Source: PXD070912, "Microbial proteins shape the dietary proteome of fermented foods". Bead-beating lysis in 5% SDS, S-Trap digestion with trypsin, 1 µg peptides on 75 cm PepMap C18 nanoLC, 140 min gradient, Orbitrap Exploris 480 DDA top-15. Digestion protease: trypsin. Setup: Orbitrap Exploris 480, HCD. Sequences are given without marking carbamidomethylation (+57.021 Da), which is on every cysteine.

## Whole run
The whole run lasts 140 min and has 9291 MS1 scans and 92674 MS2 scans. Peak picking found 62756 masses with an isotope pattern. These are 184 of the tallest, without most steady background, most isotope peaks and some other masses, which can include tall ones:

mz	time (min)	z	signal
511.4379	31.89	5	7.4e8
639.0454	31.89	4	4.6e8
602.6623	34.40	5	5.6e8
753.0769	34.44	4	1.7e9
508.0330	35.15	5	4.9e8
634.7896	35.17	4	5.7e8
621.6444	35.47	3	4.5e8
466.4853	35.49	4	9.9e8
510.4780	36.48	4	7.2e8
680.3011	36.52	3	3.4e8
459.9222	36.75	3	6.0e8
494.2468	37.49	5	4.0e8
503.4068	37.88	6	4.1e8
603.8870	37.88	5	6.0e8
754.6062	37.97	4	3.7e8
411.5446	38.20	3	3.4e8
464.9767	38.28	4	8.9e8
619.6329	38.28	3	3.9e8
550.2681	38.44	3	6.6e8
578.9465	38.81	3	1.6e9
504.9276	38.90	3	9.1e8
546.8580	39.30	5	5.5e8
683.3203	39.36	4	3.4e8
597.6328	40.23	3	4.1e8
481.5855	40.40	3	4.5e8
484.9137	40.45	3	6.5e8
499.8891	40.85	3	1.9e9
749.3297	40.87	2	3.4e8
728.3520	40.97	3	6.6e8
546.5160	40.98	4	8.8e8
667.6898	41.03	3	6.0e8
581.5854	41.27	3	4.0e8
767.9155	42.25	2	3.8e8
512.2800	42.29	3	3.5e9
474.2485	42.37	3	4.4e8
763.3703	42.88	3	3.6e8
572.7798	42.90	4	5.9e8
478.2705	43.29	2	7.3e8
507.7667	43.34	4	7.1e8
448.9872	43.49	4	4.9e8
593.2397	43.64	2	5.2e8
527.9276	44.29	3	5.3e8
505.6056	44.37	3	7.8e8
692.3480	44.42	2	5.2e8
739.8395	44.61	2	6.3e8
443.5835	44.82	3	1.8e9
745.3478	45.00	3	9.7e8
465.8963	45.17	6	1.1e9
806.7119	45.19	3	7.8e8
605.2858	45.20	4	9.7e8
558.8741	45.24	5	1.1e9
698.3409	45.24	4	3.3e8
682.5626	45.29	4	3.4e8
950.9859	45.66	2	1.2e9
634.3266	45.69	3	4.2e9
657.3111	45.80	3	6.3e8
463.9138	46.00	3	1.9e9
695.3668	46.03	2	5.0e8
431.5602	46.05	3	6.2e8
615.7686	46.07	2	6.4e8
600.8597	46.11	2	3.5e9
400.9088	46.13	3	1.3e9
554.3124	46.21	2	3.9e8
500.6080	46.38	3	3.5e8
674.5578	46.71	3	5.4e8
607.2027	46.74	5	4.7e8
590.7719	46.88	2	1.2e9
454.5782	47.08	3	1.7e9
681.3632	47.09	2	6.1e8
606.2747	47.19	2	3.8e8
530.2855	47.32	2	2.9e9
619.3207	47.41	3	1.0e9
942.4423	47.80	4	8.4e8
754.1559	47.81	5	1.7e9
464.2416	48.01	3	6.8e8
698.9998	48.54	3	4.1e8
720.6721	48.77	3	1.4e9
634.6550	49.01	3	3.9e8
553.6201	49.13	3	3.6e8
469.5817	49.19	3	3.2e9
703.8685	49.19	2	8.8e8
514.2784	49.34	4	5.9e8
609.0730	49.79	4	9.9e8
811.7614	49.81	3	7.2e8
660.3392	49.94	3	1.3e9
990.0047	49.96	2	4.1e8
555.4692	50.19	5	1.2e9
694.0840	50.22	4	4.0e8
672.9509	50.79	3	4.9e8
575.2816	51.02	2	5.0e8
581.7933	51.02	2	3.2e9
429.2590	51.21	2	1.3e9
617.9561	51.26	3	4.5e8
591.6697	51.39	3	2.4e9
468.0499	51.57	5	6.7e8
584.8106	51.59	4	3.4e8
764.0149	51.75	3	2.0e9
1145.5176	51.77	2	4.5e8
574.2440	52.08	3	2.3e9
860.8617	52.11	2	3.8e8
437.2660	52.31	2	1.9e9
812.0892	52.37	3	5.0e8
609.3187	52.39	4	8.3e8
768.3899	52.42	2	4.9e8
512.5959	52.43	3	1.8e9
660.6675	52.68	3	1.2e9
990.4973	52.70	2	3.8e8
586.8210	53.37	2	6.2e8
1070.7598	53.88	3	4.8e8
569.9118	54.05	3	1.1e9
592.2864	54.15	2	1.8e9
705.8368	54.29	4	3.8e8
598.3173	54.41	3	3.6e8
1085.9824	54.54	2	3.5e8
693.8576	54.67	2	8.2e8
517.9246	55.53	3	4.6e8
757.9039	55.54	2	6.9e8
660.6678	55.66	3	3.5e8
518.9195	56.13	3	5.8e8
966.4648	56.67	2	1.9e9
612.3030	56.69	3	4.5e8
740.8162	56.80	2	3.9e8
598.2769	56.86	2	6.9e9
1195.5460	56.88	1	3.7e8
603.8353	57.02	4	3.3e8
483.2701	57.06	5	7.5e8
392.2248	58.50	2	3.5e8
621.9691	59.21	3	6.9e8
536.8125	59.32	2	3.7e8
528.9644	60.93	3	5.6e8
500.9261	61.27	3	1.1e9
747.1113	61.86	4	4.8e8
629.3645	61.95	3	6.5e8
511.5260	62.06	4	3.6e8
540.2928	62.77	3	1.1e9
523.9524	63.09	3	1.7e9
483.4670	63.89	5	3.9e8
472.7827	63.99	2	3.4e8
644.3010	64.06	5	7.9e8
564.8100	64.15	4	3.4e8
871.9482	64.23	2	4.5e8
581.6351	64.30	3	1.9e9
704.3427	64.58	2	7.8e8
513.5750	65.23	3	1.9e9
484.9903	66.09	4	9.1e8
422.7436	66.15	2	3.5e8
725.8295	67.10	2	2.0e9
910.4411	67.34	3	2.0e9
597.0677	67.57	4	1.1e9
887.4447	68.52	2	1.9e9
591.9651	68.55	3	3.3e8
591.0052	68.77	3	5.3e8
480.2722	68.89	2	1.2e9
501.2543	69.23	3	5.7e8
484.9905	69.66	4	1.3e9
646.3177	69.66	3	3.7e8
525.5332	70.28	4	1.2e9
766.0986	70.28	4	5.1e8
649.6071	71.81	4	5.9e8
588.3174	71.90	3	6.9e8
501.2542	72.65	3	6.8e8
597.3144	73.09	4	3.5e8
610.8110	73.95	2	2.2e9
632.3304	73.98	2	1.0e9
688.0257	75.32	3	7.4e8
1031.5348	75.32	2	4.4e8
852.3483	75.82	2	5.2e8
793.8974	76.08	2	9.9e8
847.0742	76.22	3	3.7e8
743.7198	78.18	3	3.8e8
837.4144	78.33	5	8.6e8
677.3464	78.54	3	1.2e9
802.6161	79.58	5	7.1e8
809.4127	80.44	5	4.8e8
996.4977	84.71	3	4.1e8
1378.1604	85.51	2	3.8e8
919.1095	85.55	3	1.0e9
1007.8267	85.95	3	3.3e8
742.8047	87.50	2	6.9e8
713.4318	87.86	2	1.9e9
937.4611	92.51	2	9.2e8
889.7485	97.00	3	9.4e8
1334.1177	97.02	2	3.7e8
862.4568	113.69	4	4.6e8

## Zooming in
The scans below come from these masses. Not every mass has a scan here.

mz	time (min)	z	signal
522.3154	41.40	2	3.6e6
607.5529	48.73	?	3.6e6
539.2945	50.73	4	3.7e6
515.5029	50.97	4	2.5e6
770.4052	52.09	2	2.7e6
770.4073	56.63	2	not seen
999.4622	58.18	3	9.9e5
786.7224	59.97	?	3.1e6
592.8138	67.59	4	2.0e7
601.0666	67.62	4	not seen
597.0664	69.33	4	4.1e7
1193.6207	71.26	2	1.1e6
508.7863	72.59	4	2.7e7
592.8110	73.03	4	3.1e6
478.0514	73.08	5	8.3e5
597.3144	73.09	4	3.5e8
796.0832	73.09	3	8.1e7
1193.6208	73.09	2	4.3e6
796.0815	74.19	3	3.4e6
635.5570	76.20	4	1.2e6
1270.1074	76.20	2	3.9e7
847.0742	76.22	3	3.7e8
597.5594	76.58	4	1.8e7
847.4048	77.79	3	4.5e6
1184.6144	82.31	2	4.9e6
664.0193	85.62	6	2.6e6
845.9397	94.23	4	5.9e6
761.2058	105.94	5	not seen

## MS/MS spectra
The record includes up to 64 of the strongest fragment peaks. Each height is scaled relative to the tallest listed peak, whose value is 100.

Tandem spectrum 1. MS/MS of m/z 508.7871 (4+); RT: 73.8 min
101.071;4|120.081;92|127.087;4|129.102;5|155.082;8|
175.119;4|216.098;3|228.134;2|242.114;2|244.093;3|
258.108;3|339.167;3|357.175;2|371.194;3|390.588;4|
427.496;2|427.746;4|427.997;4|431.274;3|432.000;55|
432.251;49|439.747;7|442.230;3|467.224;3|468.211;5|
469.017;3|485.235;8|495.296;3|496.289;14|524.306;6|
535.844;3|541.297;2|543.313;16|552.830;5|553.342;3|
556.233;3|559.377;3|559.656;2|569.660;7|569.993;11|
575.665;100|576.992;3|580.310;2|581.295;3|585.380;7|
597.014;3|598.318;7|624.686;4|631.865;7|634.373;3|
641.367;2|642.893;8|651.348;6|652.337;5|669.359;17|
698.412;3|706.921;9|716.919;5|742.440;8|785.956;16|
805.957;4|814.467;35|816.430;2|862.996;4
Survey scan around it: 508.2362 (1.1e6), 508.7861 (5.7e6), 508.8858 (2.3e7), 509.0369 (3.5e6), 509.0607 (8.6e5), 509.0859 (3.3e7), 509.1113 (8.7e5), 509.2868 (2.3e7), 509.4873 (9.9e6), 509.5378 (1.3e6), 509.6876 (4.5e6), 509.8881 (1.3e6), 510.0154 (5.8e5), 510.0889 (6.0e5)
Best match: NELDKGIGTIISSPYRIR
How sure: highly likely, 90%
Next best: none
Marked peaks: 496.289 is y8(2+) | 631.865 is y11(2+) | 439.747 is y7(2+) | 716.919 is y13(2+) | 552.830 is y9(2+) | 175.119 is y1 | 597.014 is y16(3+) | 339.167 is b3-18 | 216.098 is a2 | 244.093 is b2 | 357.175 is b3
Likely co-fragmented peptide: QVQELAFPGSAQDVERLLKKQR/5 at m/z 508.89, with 228.134 is b2 | 431.274 is y3 | 485.235 is b4 | 598.318 is b5 | 669.359 is b6 | 816.430 is b7

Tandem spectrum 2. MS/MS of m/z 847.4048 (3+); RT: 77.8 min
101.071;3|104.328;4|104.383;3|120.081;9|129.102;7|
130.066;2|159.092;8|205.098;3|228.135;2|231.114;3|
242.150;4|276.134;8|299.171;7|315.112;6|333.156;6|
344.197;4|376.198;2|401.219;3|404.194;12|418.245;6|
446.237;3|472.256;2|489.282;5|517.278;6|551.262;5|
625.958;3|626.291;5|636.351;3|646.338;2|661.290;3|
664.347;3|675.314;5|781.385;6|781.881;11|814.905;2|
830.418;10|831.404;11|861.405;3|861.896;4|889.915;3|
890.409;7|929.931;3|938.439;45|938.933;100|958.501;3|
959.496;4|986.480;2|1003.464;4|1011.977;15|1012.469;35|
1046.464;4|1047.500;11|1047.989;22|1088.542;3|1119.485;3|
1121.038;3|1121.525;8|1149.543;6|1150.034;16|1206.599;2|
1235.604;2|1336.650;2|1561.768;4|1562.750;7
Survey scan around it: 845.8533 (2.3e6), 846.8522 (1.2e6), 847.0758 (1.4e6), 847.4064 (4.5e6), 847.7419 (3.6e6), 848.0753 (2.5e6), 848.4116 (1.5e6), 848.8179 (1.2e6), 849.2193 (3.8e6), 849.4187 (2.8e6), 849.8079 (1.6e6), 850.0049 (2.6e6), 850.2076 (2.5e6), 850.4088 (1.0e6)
Best match: GAIGFAFPGCPETFEKPQ(deam)QQSSR
How sure: less likely, 35%
Next best: GAIGFAFPGCPETFEKPQQQ(deam)SSR, less likely, 30%; GAIGFAFPGCPETFEKPQQ(deam)QSSR, less likely, 30%
Positional isomers that this scan does not fully resolve.
Marked peaks for the first candidate: 938.933 is y16(2+) | 1012.469 is y17(2+) | 1047.989 is y18(2+) | 1150.034 is y20(2+) | 781.881 is y13(2+) | 831.404 is y7 | 120.081 is imm(F) | 276.134 is int(GFA) | 1121.525 is y19(2+) | 299.171 is b4 | 1562.750 is y13 | 890.409 is y15(2+) | 517.278 is b6 | 418.245 is a5 | 315.112 is int(PGC) | 489.282 is a6 | 861.896 is y14(2+) | 1003.464 is y17-18(2+) | 959.496 is y8 | 242.150 is b3 | 929.931 is y16-18(2+) | 664.347 is b7 | 101.071 is a2 | 205.098 is int(GF) | 446.237 is b5 | 636.351 is a7 | 1088.542 is y9 | 646.338 is b7-18 | 1235.604 is y10 | 1336.650 is y11

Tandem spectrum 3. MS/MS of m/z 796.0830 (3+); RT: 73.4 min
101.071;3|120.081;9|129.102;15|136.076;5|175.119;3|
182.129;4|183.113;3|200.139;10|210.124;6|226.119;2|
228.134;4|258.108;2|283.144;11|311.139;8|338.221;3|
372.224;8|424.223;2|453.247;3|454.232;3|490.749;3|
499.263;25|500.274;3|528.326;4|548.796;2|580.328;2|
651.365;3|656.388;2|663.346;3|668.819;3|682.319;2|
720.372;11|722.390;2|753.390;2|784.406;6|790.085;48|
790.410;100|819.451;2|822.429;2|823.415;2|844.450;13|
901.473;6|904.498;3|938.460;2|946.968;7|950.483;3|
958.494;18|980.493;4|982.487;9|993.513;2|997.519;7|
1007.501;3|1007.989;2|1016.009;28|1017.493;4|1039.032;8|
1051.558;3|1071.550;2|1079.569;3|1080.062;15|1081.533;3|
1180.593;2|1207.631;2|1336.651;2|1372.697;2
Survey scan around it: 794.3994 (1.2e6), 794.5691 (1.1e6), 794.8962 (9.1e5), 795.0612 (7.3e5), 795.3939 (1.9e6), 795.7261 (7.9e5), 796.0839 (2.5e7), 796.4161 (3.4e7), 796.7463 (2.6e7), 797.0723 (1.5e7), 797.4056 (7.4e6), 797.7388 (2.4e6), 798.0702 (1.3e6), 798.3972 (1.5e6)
Best match: QVKN(deam)NNPFSFLVPPQESQRR
How sure: highly likely, 90%
Next best: none
Marked peaks: 790.410 is precursor-17(3+) | 790.085 is precursor-18(3+) | 1016.009 is y17(2+) | 499.263 is y8(2+) | 958.494 is y16(2+) | 1080.062 is y18(2+) | 844.450 is y14(2+) | 720.372 is y18(3+) | 200.139 is a2 | 120.081 is imm(F) | 997.519 is y8 | 901.473 is y15(2+) | 210.124 is b2-18 | 980.493 is y8-17 | 228.134 is b2 | 175.119 is y1 | 454.232 is b4-17 | 490.749 is y8-17(2+) | 1007.501 is y17-17(2+) | 101.071 is a1 | 453.247 is b4-18 | 338.221 is b3-18 | 1079.569 is y9-17 | 548.796 is y9(2+) | 722.390 is y12(2+) | 682.319 is b6-17 | 1372.697 is b12-17 | 1071.550 is y18-17(2+) | 226.119 is int(PQ) | 753.390 is y19(3+) | 258.108 is int(QE)

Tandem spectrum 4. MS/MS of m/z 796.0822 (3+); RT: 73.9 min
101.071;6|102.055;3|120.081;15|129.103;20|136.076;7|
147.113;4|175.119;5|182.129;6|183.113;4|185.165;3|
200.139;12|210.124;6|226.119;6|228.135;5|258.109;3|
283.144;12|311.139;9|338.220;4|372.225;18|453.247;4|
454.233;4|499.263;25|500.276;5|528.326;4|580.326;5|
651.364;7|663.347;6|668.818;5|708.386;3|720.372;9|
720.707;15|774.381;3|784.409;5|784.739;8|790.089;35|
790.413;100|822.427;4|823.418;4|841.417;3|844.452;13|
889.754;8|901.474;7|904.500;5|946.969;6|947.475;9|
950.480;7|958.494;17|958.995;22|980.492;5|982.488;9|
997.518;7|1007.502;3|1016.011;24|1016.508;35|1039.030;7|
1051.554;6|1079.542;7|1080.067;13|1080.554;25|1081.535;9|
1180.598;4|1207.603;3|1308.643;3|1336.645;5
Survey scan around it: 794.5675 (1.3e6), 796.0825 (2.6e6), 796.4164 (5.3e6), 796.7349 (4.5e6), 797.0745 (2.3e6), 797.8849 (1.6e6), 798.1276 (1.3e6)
Same precursor as scan 3 and at about the same time. Recurring here: that scan's y1, y8, y8(2+), y14(2+), y15(2+), y16(2+), y17(2+) and y18(3+).
Best match: QVKN(deam)NNPFSFLVPPQESQRR
How sure: highly likely, 85%
Next best: none
Marked peaks: 790.413 is precursor-17(3+) | 1016.508 is y17(2+) M+1 | 499.263 is y8(2+) | 1016.011 is y17(2+) | 958.995 is y16(2+) M+1 | 958.494 is y16(2+) | 120.081 is imm(F) | 720.707 is y18(3+) M+1 | 844.452 is y14(2+) | 200.139 is a2 | 720.372 is y18(3+) | 997.518 is y8 | 901.474 is y15(2+) | 101.071 is a1 | 210.124 is b2-18 | 226.119 is int(PQ) | 228.135 is b2 | 980.492 is y8-17 | 175.119 is y1 | 454.233 is b4-17 | 453.247 is b4-18 | 338.220 is b3-18 | 102.055 is imm(E) | 258.109 is int(QE) | 1007.502 is y17-17(2+)

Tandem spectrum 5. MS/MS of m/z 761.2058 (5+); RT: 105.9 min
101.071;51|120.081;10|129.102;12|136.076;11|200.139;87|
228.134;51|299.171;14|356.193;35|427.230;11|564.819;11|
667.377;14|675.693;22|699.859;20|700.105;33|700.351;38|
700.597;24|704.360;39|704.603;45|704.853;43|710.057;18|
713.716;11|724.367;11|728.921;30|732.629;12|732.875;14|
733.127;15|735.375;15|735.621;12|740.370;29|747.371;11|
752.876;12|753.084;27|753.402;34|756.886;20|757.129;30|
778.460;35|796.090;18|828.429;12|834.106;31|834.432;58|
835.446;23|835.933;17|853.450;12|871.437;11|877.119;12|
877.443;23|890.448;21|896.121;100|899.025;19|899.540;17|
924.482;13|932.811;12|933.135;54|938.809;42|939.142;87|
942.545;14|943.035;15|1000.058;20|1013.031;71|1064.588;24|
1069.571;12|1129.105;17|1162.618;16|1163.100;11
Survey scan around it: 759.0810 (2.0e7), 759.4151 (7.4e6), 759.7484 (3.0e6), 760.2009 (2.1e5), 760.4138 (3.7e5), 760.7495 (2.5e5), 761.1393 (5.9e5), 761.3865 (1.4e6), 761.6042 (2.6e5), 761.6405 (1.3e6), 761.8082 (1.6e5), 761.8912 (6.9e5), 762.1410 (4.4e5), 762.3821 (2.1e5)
Best match: DRPSIGNLAGANSLLNALPEEVIQHTFNLKSQQAR
How sure: about even, 60%
Next best: none
Marked peaks: 1013.031 is y17(2+) | 101.071 is imm(Q) | 740.370 is b7 | 675.693 is y17(3+) | 924.482 is b9 | 1069.571 is y18(2+) | 853.450 is b8 | 427.230 is b8(2+) | 120.081 is imm(F)

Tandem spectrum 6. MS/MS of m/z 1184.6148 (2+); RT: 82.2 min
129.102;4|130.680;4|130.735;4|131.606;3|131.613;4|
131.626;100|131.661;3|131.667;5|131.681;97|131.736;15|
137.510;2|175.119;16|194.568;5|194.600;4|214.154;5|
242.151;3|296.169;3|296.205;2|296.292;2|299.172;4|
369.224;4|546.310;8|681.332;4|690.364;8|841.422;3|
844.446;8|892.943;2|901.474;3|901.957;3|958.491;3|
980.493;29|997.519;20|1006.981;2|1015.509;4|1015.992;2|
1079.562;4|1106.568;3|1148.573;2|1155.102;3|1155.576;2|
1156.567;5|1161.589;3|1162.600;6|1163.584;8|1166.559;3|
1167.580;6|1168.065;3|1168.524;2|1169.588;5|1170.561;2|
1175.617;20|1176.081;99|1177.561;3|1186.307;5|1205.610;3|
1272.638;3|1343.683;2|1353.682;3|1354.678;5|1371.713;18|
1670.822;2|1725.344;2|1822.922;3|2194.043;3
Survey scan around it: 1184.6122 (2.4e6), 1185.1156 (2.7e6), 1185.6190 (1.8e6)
Best match: Q(-nh3)VKNNNPFSFLVPPQESQRR
How sure: less likely, 25%
Next best: QVKN(-nh3)NNPFSFLVPPQESQRR, less likely, 10%
Positional isomers that this scan does not fully resolve.
Marked peaks for the first candidate: 980.493 is y8-17 | 1175.617 is precursor-18(2+) | 997.519 is y8 | 1371.713 is b12 | 175.119 is y1 | 546.310 is y4 | 844.446 is y14(2+) | 1354.678 is b12-17 | 1015.509 is y17(2+) | 1079.562 is y18(2+) | 681.332 is b6 | 901.474 is y15(2+) | 1272.638 is b11 | 1353.682 is b12-18 | 958.491 is y16(2+) | 1822.922 is b16

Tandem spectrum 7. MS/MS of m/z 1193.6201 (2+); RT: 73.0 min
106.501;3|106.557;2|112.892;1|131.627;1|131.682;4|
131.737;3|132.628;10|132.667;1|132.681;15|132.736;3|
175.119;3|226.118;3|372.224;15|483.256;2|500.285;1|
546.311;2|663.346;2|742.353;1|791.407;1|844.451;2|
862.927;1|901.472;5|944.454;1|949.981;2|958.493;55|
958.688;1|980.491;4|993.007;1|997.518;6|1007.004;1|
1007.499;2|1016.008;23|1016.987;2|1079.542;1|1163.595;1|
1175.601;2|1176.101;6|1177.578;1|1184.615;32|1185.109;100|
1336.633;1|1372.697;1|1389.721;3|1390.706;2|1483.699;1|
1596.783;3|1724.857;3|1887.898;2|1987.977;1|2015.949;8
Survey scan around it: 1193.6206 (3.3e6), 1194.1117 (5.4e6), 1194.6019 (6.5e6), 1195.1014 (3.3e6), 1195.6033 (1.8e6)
Same neutral mass as scan 4, in a different charge state. The peaks in common include scan 4's y1, y8, y14(2+), y15(2+), y16(2+) and y17(2+).
Best match: QVKN(deam)NNPFSFLVPPQESQRR
How sure: highly likely, 90%
Next best: none
Marked peaks: 1185.109 is precursor-17(2+) | 958.493 is y16(2+) | 1184.615 is precursor-18(2+) | 1016.008 is y17(2+) | 997.518 is y8 | 901.472 is y15(2+) | 980.491 is y8-17 | 175.119 is y1 | 1389.721 is b12 | 226.118 is int(PQ) | 1007.499 is y17-17(2+) | 844.451 is y14(2+) | 949.981 is y16-17(2+) | 546.311 is y4 | 1372.697 is b12-17 | 1007.004 is y17-18(2+)

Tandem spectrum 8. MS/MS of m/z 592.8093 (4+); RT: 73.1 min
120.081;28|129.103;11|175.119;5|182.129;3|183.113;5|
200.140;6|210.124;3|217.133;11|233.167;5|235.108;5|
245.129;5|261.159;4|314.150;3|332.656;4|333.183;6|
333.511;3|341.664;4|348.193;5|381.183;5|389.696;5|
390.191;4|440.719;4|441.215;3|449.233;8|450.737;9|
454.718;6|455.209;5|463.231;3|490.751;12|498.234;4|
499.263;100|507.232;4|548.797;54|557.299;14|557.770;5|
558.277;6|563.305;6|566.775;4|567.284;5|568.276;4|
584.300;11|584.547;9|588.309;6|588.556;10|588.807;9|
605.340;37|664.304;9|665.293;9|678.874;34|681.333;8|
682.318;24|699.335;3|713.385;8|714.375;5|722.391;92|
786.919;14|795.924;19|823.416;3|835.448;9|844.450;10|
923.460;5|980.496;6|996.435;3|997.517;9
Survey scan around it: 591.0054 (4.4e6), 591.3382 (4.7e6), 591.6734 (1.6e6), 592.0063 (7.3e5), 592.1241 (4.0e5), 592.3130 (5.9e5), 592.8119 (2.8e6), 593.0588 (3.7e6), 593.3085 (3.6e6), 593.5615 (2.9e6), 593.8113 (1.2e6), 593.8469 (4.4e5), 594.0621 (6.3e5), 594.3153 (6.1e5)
Against scan 4, the neutral mass is about 18.02 Da lighter. The peaks in common include scan 4's y1, y8, y8(2+) and y14(2+).
Best match: (pyro)-QVKNNNPFSFLVPPQESQRR
How sure: almost certain, 99%
Next best: none
Marked peaks: 499.263 is y8(2+) | 722.391 is y12(2+) | 548.797 is y9(2+) | 605.340 is y10(2+) | 678.874 is y11(2+) | 120.081 is imm(F) | 795.924 is y13(2+) | 786.919 is y13-18(2+) | 490.751 is y8-17(2+) | 217.133 is int(PF-28) | 844.450 is y14(2+) | 588.556 is precursor-17(4+) | 664.304 is b6-17 | 450.737 is y7(2+) | 588.807 is precursor-17(4+) M+1 | 997.517 is y8 | 835.448 is y14-18(2+) | 681.333 is b6 | 713.385 is y12-18(2+) | 588.309 is precursor-18(4+) | 980.496 is y8-17 | 454.718 is b8-17(2+) | 563.305 is y14(3+) | 348.193 is int(SFL) | 175.119 is y1 | 233.167 is int(FL-28) | 245.129 is int(PF) | 235.108 is int(FS) | 567.284 is b5 | 389.696 is b7(2+) | 183.113 is a2 | 381.183 is b7-17(2+) | 498.234 is b9-17(2+) | 261.159 is int(FL) | 332.656 is b6-17(2+) | 463.231 is b8(2+)

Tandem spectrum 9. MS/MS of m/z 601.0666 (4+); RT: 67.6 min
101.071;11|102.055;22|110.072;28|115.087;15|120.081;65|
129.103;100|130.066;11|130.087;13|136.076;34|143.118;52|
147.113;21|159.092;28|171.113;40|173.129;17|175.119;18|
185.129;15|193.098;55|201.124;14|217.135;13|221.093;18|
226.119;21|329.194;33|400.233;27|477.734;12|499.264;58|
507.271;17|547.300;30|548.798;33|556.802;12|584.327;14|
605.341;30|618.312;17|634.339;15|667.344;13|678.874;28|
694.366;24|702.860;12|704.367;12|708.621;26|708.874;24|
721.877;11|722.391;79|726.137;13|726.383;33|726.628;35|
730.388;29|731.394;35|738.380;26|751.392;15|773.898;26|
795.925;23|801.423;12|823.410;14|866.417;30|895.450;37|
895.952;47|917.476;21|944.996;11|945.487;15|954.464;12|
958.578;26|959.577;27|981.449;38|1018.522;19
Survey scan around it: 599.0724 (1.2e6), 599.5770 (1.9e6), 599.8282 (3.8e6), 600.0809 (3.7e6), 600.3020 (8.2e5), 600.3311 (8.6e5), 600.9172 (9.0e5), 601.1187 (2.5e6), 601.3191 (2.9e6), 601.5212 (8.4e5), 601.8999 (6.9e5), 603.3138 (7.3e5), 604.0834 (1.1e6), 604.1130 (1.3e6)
Best match: QVKNNNP(ox)FSFLVPPQESQRR
How sure: less likely, 35%
Next best: none
Marked peaks: 722.391 is y12(2+) | 120.081 is imm(F) | 499.264 is y8(2+) | 548.798 is y9(2+) | 605.341 is y10(2+) | 678.874 is y11(2+) | 795.925 is y13(2+) | 102.055 is imm(E) | 175.119 is y1 | 751.392 is b13(2+) | 101.071 is a1

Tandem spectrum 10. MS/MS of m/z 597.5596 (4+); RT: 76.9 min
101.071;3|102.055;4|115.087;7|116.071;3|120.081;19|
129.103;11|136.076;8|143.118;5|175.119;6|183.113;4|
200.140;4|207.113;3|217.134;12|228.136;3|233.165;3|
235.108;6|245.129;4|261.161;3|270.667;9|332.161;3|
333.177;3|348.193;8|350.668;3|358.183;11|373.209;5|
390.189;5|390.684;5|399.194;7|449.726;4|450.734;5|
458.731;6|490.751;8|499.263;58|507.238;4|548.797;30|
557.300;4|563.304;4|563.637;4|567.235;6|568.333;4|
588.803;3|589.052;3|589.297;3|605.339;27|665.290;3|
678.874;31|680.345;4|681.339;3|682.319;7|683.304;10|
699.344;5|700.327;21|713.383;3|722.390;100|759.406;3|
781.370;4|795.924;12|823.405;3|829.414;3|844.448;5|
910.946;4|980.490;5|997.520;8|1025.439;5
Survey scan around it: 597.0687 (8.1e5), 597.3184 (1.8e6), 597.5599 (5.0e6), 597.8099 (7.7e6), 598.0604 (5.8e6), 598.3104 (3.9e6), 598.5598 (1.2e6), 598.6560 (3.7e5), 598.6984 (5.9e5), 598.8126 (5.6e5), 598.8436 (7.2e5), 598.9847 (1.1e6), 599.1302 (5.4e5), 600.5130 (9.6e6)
Best match: QVKN(deam)NN(deam)PFSFLVPPQESQRR
How sure: less likely, 35%
Next best: QVKN(deam)N(deam)NPFSFLVPPQESQRR, less likely, 30%; QVKNN(deam)N(deam)PFSFLVPPQESQRR, less likely, 20%; Q(deam)VKN(deam)NNPFSFLVPPQESQRR, less likely, 5%
Positional isomers that this scan does not fully resolve.
Marked peaks for the first candidate: 722.390 is y12(2+) | 499.263 is y8(2+) | 678.874 is y11(2+) | 548.797 is y9(2+) | 605.339 is y10(2+) | 700.327 is b6 | 120.081 is imm(F) | 217.134 is int(PF-28) | 795.924 is y13(2+) | 683.304 is b6-17 | 997.520 is y8 | 490.751 is y8-17(2+) | 348.193 is int(SFL) | 399.194 is b7(2+) | 682.319 is b6-18 | 175.119 is y1 | 235.108 is int(FS) | 980.490 is y8-17 | 390.189 is b7-18(2+) | 450.734 is y7(2+) | 390.684 is b7-17(2+) | 844.448 is y14(2+) | 200.140 is a2 | 102.055 is imm(E) | 245.129 is int(PF) | 563.637 is y14(3+) M+1 | 563.304 is y14(3+) | 507.238 is b9-18(2+) | 261.161 is int(FL) | 713.383 is y12-18(2+) | 332.161 is int(PFS) | 333.177 is y8(3+) | 228.136 is b2 | 207.113 is int(FS-28) | 350.668 is b6(2+) | 101.071 is a1 | 233.165 is int(FL-28)

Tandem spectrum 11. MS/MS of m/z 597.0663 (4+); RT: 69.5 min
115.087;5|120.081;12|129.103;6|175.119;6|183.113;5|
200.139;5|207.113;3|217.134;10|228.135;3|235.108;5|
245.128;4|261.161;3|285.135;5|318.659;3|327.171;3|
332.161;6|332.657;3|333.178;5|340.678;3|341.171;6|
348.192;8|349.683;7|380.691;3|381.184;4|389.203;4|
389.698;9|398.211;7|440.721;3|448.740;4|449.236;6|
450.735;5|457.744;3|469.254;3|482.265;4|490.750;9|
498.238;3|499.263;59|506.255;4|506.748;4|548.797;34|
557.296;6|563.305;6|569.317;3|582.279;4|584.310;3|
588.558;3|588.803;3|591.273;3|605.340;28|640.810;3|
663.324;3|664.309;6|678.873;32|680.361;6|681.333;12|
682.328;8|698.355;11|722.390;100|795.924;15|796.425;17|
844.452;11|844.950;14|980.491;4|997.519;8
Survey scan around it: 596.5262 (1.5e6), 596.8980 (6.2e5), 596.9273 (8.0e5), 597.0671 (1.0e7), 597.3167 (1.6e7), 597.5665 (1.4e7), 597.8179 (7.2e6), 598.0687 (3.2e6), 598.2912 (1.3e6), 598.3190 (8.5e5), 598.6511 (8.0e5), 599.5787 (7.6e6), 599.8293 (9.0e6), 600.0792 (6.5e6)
Against scan 4, this peptide measures about 0.99 Da lighter. Recurring here: that scan's b2, y1, y8, y8(2+) and y14(2+).
Best match: QVKNNNPFSFLVPPQESQRR
How sure: almost certain, 99%
Next best: none
Marked peaks: 722.390 is y12(2+) | 499.263 is y8(2+) | 548.797 is y9(2+) | 678.873 is y11(2+) | 605.340 is y10(2+) | 796.425 is y13(2+) M+1 | 795.924 is y13(2+) | 844.950 is y14(2+) M+1 | 681.333 is b6-17 | 120.081 is imm(F) | 844.452 is y14(2+) | 698.355 is b6 | 217.134 is int(PF-28) | 490.750 is y8-17(2+) | 389.698 is b7-17(2+) | 348.192 is int(SFL) | 997.519 is y8 | 398.211 is b7(2+) | 349.683 is b6(2+) | 175.119 is y1 | 332.161 is int(PFS) | 563.305 is y14(3+) | 341.171 is b6-17(2+) | 200.139 is a2 | 235.108 is int(FS) | 333.178 is y8(3+) | 450.735 is y7(2+) | 506.255 is b9-18(2+) | 389.203 is b7-18(2+) | 245.128 is int(PF) | 980.491 is y8-17 | 506.748 is b9-17(2+) | 228.135 is b2 | 261.161 is int(FL) | 340.678 is b6-18(2+) | 584.310 is b5 | 207.113 is int(FS-28)

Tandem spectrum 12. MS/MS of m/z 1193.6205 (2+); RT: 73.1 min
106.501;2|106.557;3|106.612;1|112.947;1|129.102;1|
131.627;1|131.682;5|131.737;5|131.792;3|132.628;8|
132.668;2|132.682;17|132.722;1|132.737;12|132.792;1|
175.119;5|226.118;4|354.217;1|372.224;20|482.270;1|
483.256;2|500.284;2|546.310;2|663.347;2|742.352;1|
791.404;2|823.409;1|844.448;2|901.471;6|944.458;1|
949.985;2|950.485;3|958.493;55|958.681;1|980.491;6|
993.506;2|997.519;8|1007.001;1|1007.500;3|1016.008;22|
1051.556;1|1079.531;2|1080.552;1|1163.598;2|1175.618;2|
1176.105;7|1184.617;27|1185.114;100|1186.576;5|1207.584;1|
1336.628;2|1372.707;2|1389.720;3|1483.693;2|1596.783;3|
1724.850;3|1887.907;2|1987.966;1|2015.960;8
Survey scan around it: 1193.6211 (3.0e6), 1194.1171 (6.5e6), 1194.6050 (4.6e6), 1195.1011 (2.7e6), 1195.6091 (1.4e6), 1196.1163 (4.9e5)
The same neutral mass as scan 3, in a different charge state and at about the same time. The peaks in common include scan 3's y1, y8, y14(2+), y15(2+), y16(2+) and y17(2+).
Best match: QVKN(deam)NNPFSFLVPPQESQRR
How sure: highly likely, 90%
Next best: none
Marked peaks: 1185.114 is precursor-17(2+) | 958.493 is y16(2+) | 1184.617 is precursor-18(2+) | 1016.008 is y17(2+) | 997.519 is y8 | 980.491 is y8-17 | 901.471 is y15(2+) | 175.119 is y1 | 226.118 is int(PQ) | 1389.720 is b12 | 1007.500 is y17-17(2+) | 950.485 is y16-17(2+) M+1 | 949.985 is y16-17(2+) | 546.310 is y4 | 844.448 is y14(2+) | 1007.001 is y17-18(2+)

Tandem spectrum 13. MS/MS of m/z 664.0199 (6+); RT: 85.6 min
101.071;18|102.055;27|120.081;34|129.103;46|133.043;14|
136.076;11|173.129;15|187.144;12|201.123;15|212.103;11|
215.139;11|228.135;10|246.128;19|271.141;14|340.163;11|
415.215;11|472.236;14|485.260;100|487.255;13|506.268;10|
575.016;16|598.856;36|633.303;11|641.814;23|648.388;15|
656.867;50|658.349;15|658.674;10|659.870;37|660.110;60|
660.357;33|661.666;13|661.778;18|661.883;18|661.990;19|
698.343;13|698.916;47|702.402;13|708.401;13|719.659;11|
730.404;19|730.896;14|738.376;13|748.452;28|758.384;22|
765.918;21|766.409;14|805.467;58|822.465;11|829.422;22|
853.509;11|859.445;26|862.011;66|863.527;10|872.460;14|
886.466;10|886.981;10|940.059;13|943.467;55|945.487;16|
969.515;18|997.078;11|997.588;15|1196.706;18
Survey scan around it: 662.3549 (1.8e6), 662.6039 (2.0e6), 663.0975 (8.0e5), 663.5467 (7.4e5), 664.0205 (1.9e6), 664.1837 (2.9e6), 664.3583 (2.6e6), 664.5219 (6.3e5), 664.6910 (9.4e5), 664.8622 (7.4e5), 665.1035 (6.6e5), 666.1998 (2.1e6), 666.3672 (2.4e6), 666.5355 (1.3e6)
Best match: none found
Several fragments fit a peptide of similar m/z: FRLPEDANPNQISCTLENGVLNVTVPKVEKKPENK/6 at m/z 663.85, with 487.255 is y4 | 758.384 is b6 | 829.422 is b7 | 943.467 is b8 | 1196.706 is y10

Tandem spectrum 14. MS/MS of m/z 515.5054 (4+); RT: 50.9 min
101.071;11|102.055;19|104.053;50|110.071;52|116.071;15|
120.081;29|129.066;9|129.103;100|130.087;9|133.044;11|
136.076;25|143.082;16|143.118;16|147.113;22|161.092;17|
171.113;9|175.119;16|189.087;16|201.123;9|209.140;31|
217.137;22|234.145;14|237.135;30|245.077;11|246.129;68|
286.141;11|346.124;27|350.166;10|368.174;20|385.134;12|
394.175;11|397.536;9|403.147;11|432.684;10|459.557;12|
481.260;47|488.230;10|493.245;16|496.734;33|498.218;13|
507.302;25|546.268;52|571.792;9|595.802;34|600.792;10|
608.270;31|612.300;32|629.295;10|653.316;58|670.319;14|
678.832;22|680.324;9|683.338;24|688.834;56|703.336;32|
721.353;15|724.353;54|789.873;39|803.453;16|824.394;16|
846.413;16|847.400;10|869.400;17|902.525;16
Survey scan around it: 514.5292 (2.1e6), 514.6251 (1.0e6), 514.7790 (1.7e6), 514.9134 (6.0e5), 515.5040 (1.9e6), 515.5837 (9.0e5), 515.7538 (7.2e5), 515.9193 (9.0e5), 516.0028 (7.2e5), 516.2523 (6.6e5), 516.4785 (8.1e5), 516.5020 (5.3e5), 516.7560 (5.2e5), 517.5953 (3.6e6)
Best match: HVMIMAADVVKEEDCRR
How sure: almost certain, 99%
Next best: none
Marked peaks: 246.129 is y3(2+) | 653.316 is y10(2+) | 688.834 is y11(2+) | 724.353 is y12(2+) | 110.071 is imm(H) | 546.268 is y8(2+) | 104.053 is imm(M) | 481.260 is b4 | 789.873 is y13(2+) | 595.802 is y9(2+) | 496.734 is y7(2+) | 612.300 is b5 | 209.140 is a2 | 237.135 is b2 | 683.338 is b6 | 368.174 is b3 | 102.055 is imm(E) | 869.400 is b8 | 175.119 is y1 | 143.082 is int(AA) | 846.413 is y14(2+) | 459.557 is y11(3+) | 133.044 is imm(C(cam)) | 245.077 is int(ED) | 286.141 is int(ADV) | 350.166 is b3-18 | 432.684 is y6(2+) | 397.536 is y9(3+) | 680.324 is y11-17(2+)

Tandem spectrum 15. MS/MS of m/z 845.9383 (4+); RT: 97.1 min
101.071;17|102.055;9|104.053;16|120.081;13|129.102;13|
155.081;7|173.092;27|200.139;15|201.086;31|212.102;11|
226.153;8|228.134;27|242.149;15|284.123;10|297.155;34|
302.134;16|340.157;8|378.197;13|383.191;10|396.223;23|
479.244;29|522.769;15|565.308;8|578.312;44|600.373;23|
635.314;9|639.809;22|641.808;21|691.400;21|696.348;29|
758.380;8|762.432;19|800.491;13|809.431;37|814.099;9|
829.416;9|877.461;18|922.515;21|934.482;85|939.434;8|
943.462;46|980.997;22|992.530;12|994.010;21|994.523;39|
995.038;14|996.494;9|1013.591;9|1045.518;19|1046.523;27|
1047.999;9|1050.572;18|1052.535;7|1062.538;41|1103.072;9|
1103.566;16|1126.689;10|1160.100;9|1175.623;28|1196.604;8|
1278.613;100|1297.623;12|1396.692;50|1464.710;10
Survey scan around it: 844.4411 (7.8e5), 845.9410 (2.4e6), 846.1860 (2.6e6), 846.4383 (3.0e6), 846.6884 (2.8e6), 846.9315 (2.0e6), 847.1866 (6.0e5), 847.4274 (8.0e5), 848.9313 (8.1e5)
Best match: LSWLREQMGLVSQEPVLFNETIGSNIAYGK isolated at M+1
How sure: less likely, 20%
Next best: LSWLREQMGLVSQEPVLFN(deam)ETIGSNIAYGK, less likely, 15%
The 1 Da shift has two readings: isotope or deamidation.
Marked peaks for the first candidate: 1396.692 is y13-17 | 809.431 is y8 | 922.515 is y9 | 101.071 is imm(Q) | 104.053 is imm(M) | 522.769 is b8(2+) | 129.102 is y1-18 | 120.081 is imm(F) | 102.055 is imm(E) | 829.416 is b14(2+) | 1160.100 is y22-17(2+) | 1196.604 is b10-18

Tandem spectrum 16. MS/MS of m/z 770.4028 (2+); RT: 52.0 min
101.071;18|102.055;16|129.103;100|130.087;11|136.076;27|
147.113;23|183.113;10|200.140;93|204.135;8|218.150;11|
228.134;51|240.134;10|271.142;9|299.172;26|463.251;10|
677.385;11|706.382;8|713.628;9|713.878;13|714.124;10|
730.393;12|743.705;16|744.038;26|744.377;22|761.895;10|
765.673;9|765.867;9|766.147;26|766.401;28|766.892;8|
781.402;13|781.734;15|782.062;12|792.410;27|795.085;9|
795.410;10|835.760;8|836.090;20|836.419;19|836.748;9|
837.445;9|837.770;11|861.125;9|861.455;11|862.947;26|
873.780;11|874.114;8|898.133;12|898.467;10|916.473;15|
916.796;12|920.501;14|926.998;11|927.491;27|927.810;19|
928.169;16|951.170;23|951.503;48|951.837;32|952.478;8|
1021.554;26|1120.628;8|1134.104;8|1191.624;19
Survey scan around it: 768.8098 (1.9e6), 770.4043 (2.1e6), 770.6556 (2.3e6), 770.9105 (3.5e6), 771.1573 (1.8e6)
Best match: QGYAVTKDTISSAAK
How sure: almost certain, 99%
Next best: none
Marked peaks: 129.103 is y1-18 | 200.140 is y2-18 | 136.076 is imm(Y) | 792.410 is y8 | 1021.554 is y10 | 147.113 is y1 | 101.071 is a1 | 920.501 is y9 | 730.393 is b7-18 | 218.150 is y2 | 677.385 is y7 | 130.087 is y1-17 | 761.895 is precursor-17(2+) | 463.251 is y5 | 706.382 is y14(2+) | 1120.628 is y11

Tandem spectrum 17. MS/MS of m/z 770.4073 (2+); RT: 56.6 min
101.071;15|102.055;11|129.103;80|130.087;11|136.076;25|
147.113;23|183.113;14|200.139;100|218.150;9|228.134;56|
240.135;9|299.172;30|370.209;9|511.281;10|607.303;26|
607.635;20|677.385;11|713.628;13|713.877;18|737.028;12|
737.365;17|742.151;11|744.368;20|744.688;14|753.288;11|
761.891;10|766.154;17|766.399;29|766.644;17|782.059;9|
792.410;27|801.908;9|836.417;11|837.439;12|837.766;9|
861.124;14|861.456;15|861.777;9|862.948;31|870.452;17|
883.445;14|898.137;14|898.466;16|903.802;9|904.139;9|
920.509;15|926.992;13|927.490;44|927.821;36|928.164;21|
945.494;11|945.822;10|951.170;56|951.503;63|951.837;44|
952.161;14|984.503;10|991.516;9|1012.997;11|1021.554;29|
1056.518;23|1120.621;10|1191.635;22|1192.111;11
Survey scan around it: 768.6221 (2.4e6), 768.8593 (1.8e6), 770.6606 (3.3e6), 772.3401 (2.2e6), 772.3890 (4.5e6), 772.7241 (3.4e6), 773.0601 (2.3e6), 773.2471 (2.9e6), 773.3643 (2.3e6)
The same precursor as scan 16, but 5 min later. Shared peaks include scan 16's y1, y2, y7, y8, y9, y10 and y11.
Best match: QGYAVTKDTISSAAK
How sure: highly likely, 95%
Next best: none
Marked peaks: 200.139 is y2-18 | 129.103 is y1-18 | 1021.554 is y10 | 792.410 is y8 | 136.076 is imm(Y) | 147.113 is y1 | 920.509 is y9 | 101.071 is a1 | 677.385 is y7 | 130.087 is y1-17 | 1120.621 is y11 | 761.891 is precursor-17(2+) | 511.281 is y10(2+) | 218.150 is y2

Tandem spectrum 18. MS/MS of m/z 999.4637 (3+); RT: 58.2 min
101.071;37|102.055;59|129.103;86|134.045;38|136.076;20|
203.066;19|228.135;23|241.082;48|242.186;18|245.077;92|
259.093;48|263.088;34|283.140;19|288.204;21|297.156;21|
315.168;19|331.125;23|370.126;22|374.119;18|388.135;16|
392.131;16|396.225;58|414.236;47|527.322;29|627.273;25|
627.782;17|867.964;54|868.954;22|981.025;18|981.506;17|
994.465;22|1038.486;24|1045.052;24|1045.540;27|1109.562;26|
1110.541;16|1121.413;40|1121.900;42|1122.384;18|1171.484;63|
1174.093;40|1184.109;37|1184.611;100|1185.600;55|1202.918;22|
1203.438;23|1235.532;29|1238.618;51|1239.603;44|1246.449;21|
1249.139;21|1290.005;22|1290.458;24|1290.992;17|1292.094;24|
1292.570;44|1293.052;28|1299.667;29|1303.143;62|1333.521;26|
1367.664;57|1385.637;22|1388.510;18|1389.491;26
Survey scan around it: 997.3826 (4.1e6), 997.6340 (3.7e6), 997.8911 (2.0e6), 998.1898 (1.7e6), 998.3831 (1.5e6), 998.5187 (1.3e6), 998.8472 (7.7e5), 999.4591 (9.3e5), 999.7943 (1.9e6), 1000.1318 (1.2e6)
Best match: GGLSVIKPPTDEQQQRPQEEEEEEED
How sure: almost certain, 99%
Next best: none
Marked peaks: 245.077 is y2-18 | 1171.484 is y19(2+) | 1303.143 is b23(2+) | 102.055 is imm(E) | 396.225 is b5-18 | 1367.664 is b24(2+) | 867.964 is b16(2+) | 1238.618 is b22(2+) | 414.236 is b5 | 1174.093 is b21(2+) | 134.045 is y1 | 101.071 is imm(Q) | 263.088 is y2 | 1235.532 is y20(2+) | 527.322 is b6 | 1109.562 is b20(2+) | 1045.052 is b19(2+) | 1292.094 is y21(2+) | 228.135 is b3 | 370.126 is int(EEE-18) | 297.156 is b4-18 | 315.168 is b4 | 374.119 is y3-18 | 392.131 is y3 | 388.135 is int(EEE)

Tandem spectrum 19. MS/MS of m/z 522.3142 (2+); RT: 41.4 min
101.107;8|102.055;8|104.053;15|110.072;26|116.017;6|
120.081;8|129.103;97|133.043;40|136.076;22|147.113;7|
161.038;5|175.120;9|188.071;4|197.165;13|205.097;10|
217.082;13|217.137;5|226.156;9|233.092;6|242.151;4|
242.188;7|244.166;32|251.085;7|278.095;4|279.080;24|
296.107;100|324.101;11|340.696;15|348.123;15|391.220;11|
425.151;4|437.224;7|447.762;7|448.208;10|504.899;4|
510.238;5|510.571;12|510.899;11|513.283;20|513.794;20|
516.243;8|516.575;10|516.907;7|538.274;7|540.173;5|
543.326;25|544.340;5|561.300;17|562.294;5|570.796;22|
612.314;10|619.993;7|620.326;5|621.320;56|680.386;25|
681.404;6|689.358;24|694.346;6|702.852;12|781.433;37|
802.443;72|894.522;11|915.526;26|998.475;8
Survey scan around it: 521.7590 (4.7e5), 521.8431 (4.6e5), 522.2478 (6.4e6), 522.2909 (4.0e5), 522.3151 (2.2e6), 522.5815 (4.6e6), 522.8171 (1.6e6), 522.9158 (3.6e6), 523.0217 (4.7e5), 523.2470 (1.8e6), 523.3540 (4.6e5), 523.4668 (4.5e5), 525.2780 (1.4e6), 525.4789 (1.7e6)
Best match: KILQISGER
How sure: almost certain, 99%
Next best: none
Marked peaks: 802.443 is y7 | 915.526 is y8 | 689.358 is y6 | 561.300 is y5 | 175.120 is y1 | 102.055 is imm(E) | 101.107 is a1 | 242.188 is b2

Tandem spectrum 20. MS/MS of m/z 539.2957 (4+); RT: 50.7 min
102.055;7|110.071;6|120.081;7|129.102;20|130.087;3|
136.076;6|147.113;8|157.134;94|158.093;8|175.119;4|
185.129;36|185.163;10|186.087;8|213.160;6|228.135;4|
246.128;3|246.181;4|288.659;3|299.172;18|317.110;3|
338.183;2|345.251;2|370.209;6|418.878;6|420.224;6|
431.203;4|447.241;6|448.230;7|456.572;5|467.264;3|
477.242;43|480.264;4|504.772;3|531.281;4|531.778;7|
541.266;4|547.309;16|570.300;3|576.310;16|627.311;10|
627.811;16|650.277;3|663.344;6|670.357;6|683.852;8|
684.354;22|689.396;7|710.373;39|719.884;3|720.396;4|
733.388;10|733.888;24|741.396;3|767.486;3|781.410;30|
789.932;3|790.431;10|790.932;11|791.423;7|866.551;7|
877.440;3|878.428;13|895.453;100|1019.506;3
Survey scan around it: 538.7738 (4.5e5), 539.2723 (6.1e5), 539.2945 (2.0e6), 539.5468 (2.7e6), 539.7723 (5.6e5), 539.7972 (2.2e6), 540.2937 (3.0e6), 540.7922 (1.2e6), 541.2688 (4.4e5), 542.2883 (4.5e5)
Best match: DAKIDKSQVH(ox)EVVLVGGSTR
How sure: less likely, 30%
Next best: none
Marked peaks: 477.242 is y5 | 781.410 is b14-17(2+) | 733.888 is y14-17(2+) | 576.310 is y6 | 733.388 is b13(2+) | 683.852 is b12(2+) | 158.093 is y1-17 | 102.055 is imm(E) | 689.396 is y7 | 420.224 is y4 | 110.071 is imm(H) | 175.119 is y1 | 789.932 is b14(2+) | 288.659 is y6(2+)

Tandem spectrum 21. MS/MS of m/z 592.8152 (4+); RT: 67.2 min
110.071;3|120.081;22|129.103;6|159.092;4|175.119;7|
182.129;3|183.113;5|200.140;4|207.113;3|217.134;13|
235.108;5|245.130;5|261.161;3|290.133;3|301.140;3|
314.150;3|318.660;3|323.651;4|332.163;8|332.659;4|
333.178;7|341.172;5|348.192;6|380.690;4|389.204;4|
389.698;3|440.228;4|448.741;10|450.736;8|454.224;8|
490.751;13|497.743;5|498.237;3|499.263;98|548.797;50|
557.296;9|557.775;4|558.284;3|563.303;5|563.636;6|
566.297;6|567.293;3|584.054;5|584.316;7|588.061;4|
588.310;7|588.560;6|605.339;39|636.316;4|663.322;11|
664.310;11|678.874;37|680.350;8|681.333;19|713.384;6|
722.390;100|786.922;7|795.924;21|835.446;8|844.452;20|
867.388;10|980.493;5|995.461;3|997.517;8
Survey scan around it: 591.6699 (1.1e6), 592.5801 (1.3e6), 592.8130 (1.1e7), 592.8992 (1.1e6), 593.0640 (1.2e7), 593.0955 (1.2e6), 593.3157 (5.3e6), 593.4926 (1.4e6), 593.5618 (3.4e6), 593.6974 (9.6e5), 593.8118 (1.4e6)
The same precursor as scan 8, but 6 min earlier. Recurring here: that scan's y8(2+), y9(2+), y10(2+), y11(2+), y12(2+), y13(2+), y14(2+) and y14(3+).
Best match: (pyro)-QVKNNNPFSFLVPPQESQRR
How sure: highly likely, 90%
Next best: none
Marked peaks: 722.390 is y12(2+) | 499.263 is y8(2+) | 548.797 is y9(2+) | 605.339 is y10(2+) | 678.874 is y11(2+) | 120.081 is imm(F) | 795.924 is y13(2+) | 844.452 is y14(2+) | 681.333 is b6 | 490.751 is y8-17(2+) | 217.134 is int(PF-28) | 663.322 is b6-18 | 664.310 is b6-17 | 997.517 is y8 | 835.446 is y14-18(2+) | 450.736 is y7(2+) | 332.163 is b6-18(2+) | 454.224 is b8-18(2+) | 333.178 is y8(3+) | 786.922 is y13-18(2+) | 588.310 is precursor-18(4+) | 175.119 is y1 | 563.636 is y14(3+) M+1 | 713.384 is y12-18(2+) | 348.192 is int(SFL) | 588.560 is precursor-18(4+) M+1 | 245.130 is int(PF) | 980.493 is y8-17 | 563.303 is y14(3+) | 183.113 is a2 | 341.172 is b6(2+) | 235.108 is int(FS) | 497.743 is b9-18(2+) | 380.690 is b7-18(2+) | 332.659 is b6-17(2+) | 995.461 is b9-17 | 567.293 is b5 | 389.698 is b7(2+) | 498.237 is b9-17(2+) | 261.161 is int(FL) | 207.113 is int(FS-28)

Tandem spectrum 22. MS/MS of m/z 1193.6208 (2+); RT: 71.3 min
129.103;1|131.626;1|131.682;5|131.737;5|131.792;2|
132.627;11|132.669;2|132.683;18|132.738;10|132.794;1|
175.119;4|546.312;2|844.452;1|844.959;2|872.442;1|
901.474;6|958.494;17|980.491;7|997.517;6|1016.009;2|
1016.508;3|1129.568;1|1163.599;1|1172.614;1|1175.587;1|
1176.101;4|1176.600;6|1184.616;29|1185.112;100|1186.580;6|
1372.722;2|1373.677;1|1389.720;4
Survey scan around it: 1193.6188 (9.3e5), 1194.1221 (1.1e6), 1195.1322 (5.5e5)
Same neutral mass as scan 3, at another charge, but 2 min earlier. The peaks in common include that scan's y1, y8, y14(2+), y15(2+), y16(2+) and y17(2+).
Best match: QVKN(deam)NNPFSFLVPPQESQRR
How sure: highly likely, 85%
Next best: none
Marked peaks: 1185.112 is precursor-17(2+) | 1184.616 is precursor-18(2+) | 958.494 is y16(2+) | 980.491 is y8-17 | 901.474 is y15(2+) | 997.517 is y8 | 175.119 is y1 | 1389.720 is b12 | 1016.508 is y17(2+) M+1 | 546.312 is y4 | 1016.009 is y17(2+) | 844.959 is y14(2+) M+1 | 844.452 is y14(2+)

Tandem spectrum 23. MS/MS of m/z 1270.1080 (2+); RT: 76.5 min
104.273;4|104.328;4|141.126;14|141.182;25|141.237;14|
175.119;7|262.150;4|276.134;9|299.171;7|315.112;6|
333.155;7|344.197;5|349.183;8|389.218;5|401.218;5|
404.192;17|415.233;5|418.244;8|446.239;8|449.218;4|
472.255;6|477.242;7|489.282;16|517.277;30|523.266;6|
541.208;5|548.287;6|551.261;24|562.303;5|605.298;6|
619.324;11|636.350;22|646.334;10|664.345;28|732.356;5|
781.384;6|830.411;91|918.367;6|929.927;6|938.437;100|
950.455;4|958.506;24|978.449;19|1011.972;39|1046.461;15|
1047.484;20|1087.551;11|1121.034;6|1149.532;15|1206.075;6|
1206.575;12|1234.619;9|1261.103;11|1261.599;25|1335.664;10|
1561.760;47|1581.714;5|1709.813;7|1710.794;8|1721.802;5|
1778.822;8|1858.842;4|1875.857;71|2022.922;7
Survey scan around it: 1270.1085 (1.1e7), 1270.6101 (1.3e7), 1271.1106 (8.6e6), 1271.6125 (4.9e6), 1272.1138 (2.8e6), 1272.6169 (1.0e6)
Best match: GAIGFAFPGCPETFEKPQQQSSR
How sure: almost certain, 99%
Next best: none
Marked peaks: 938.437 is y16(2+) | 830.411 is y7 | 1875.857 is y16 | 1561.760 is y13 | 1011.972 is y17(2+) | 517.277 is b6 | 664.345 is b7 | 1261.599 is precursor-17(2+) | 958.506 is y8 | 636.350 is a7 | 1047.484 is y18(2+) | 978.449 is b10 | 489.282 is a6 | 1149.532 is y20(2+) | 1206.575 is y21(2+) M+1 | 1087.551 is y9 | 1261.103 is precursor-18(2+) | 1335.664 is y11 | 646.334 is b7-18 | 1234.619 is y10 | 276.134 is int(GFA) | 349.183 is y3 | 418.244 is a5 | 1778.822 is y15 | 446.239 is b5 | 1709.813 is b16 | 175.119 is y1 | 2022.922 is y17 | 477.242 is y4 | 299.171 is b4 | 1206.075 is y21(2+) | 315.112 is int(PGC) | 781.384 is y13(2+) | 929.927 is y16-17(2+) | 605.298 is y5 | 541.208 is int(PGCPE) | 1721.802 is y14 | 732.356 is int(PETFEK) | 389.218 is int(AIGF) | 1581.714 is b15 | 1858.842 is y16-17 | 262.150 is y2 | 950.455 is a10

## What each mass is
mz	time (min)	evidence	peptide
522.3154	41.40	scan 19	KILQISGER
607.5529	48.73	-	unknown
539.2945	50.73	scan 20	DAKIDKSQVH(ox)EVVLVGGSTR (only a guess)
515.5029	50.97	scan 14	HVMIMAADVVKEEDCRR
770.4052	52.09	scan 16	QGYAVTKDTISSAAK
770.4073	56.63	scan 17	QGYAVTKDTISSAAK
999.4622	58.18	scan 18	GGLSVIKPPTDEQQQRPQEEEEEEED
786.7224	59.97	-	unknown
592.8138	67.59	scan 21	(pyro)-QVKNNNPFSFLVPPQESQRR
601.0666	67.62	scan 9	QVKNNNP(ox)FSFLVPPQESQRR (only a guess)
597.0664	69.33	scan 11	QVKNNNPFSFLVPPQESQRR
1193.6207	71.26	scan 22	QVKN(deam)NNPFSFLVPPQESQRR
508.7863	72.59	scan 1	NELDKGIGTIISSPYRIR
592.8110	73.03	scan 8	(pyro)-QVKNNNPFSFLVPPQESQRR
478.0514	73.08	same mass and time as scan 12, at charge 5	QVKN(deam)NNPFSFLVPPQESQRR
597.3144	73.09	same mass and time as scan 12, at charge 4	QVKN(deam)NNPFSFLVPPQESQRR
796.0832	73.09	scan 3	QVKN(deam)NNPFSFLVPPQESQRR
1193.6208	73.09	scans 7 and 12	QVKN(deam)NNPFSFLVPPQESQRR
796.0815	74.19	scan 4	QVKN(deam)NNPFSFLVPPQESQRR
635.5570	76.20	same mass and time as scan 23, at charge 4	GAIGFAFPGCPETFEKPQQQSSR
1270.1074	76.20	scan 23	GAIGFAFPGCPETFEKPQQQSSR
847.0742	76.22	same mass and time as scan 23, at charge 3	GAIGFAFPGCPETFEKPQQQSSR
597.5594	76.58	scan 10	QVKN(deam)NN(deam)PFSFLVPPQESQRR (site uncertain)
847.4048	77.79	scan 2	GAIGFAFPGCPETFEKPQ(deam)QQSSR (site uncertain)
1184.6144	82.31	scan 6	Q(-nh3)VKNNNPFSFLVPPQESQRR (only a guess)
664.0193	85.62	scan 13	unknown
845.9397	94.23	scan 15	LSWLREQMGLVSQEPVLFNETIGSNIAYGK isolated at M+1 (only a guess)
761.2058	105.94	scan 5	DRPSIGNLAGANSLLNALPEEVIQHTFNLKSQQAR (uncertain)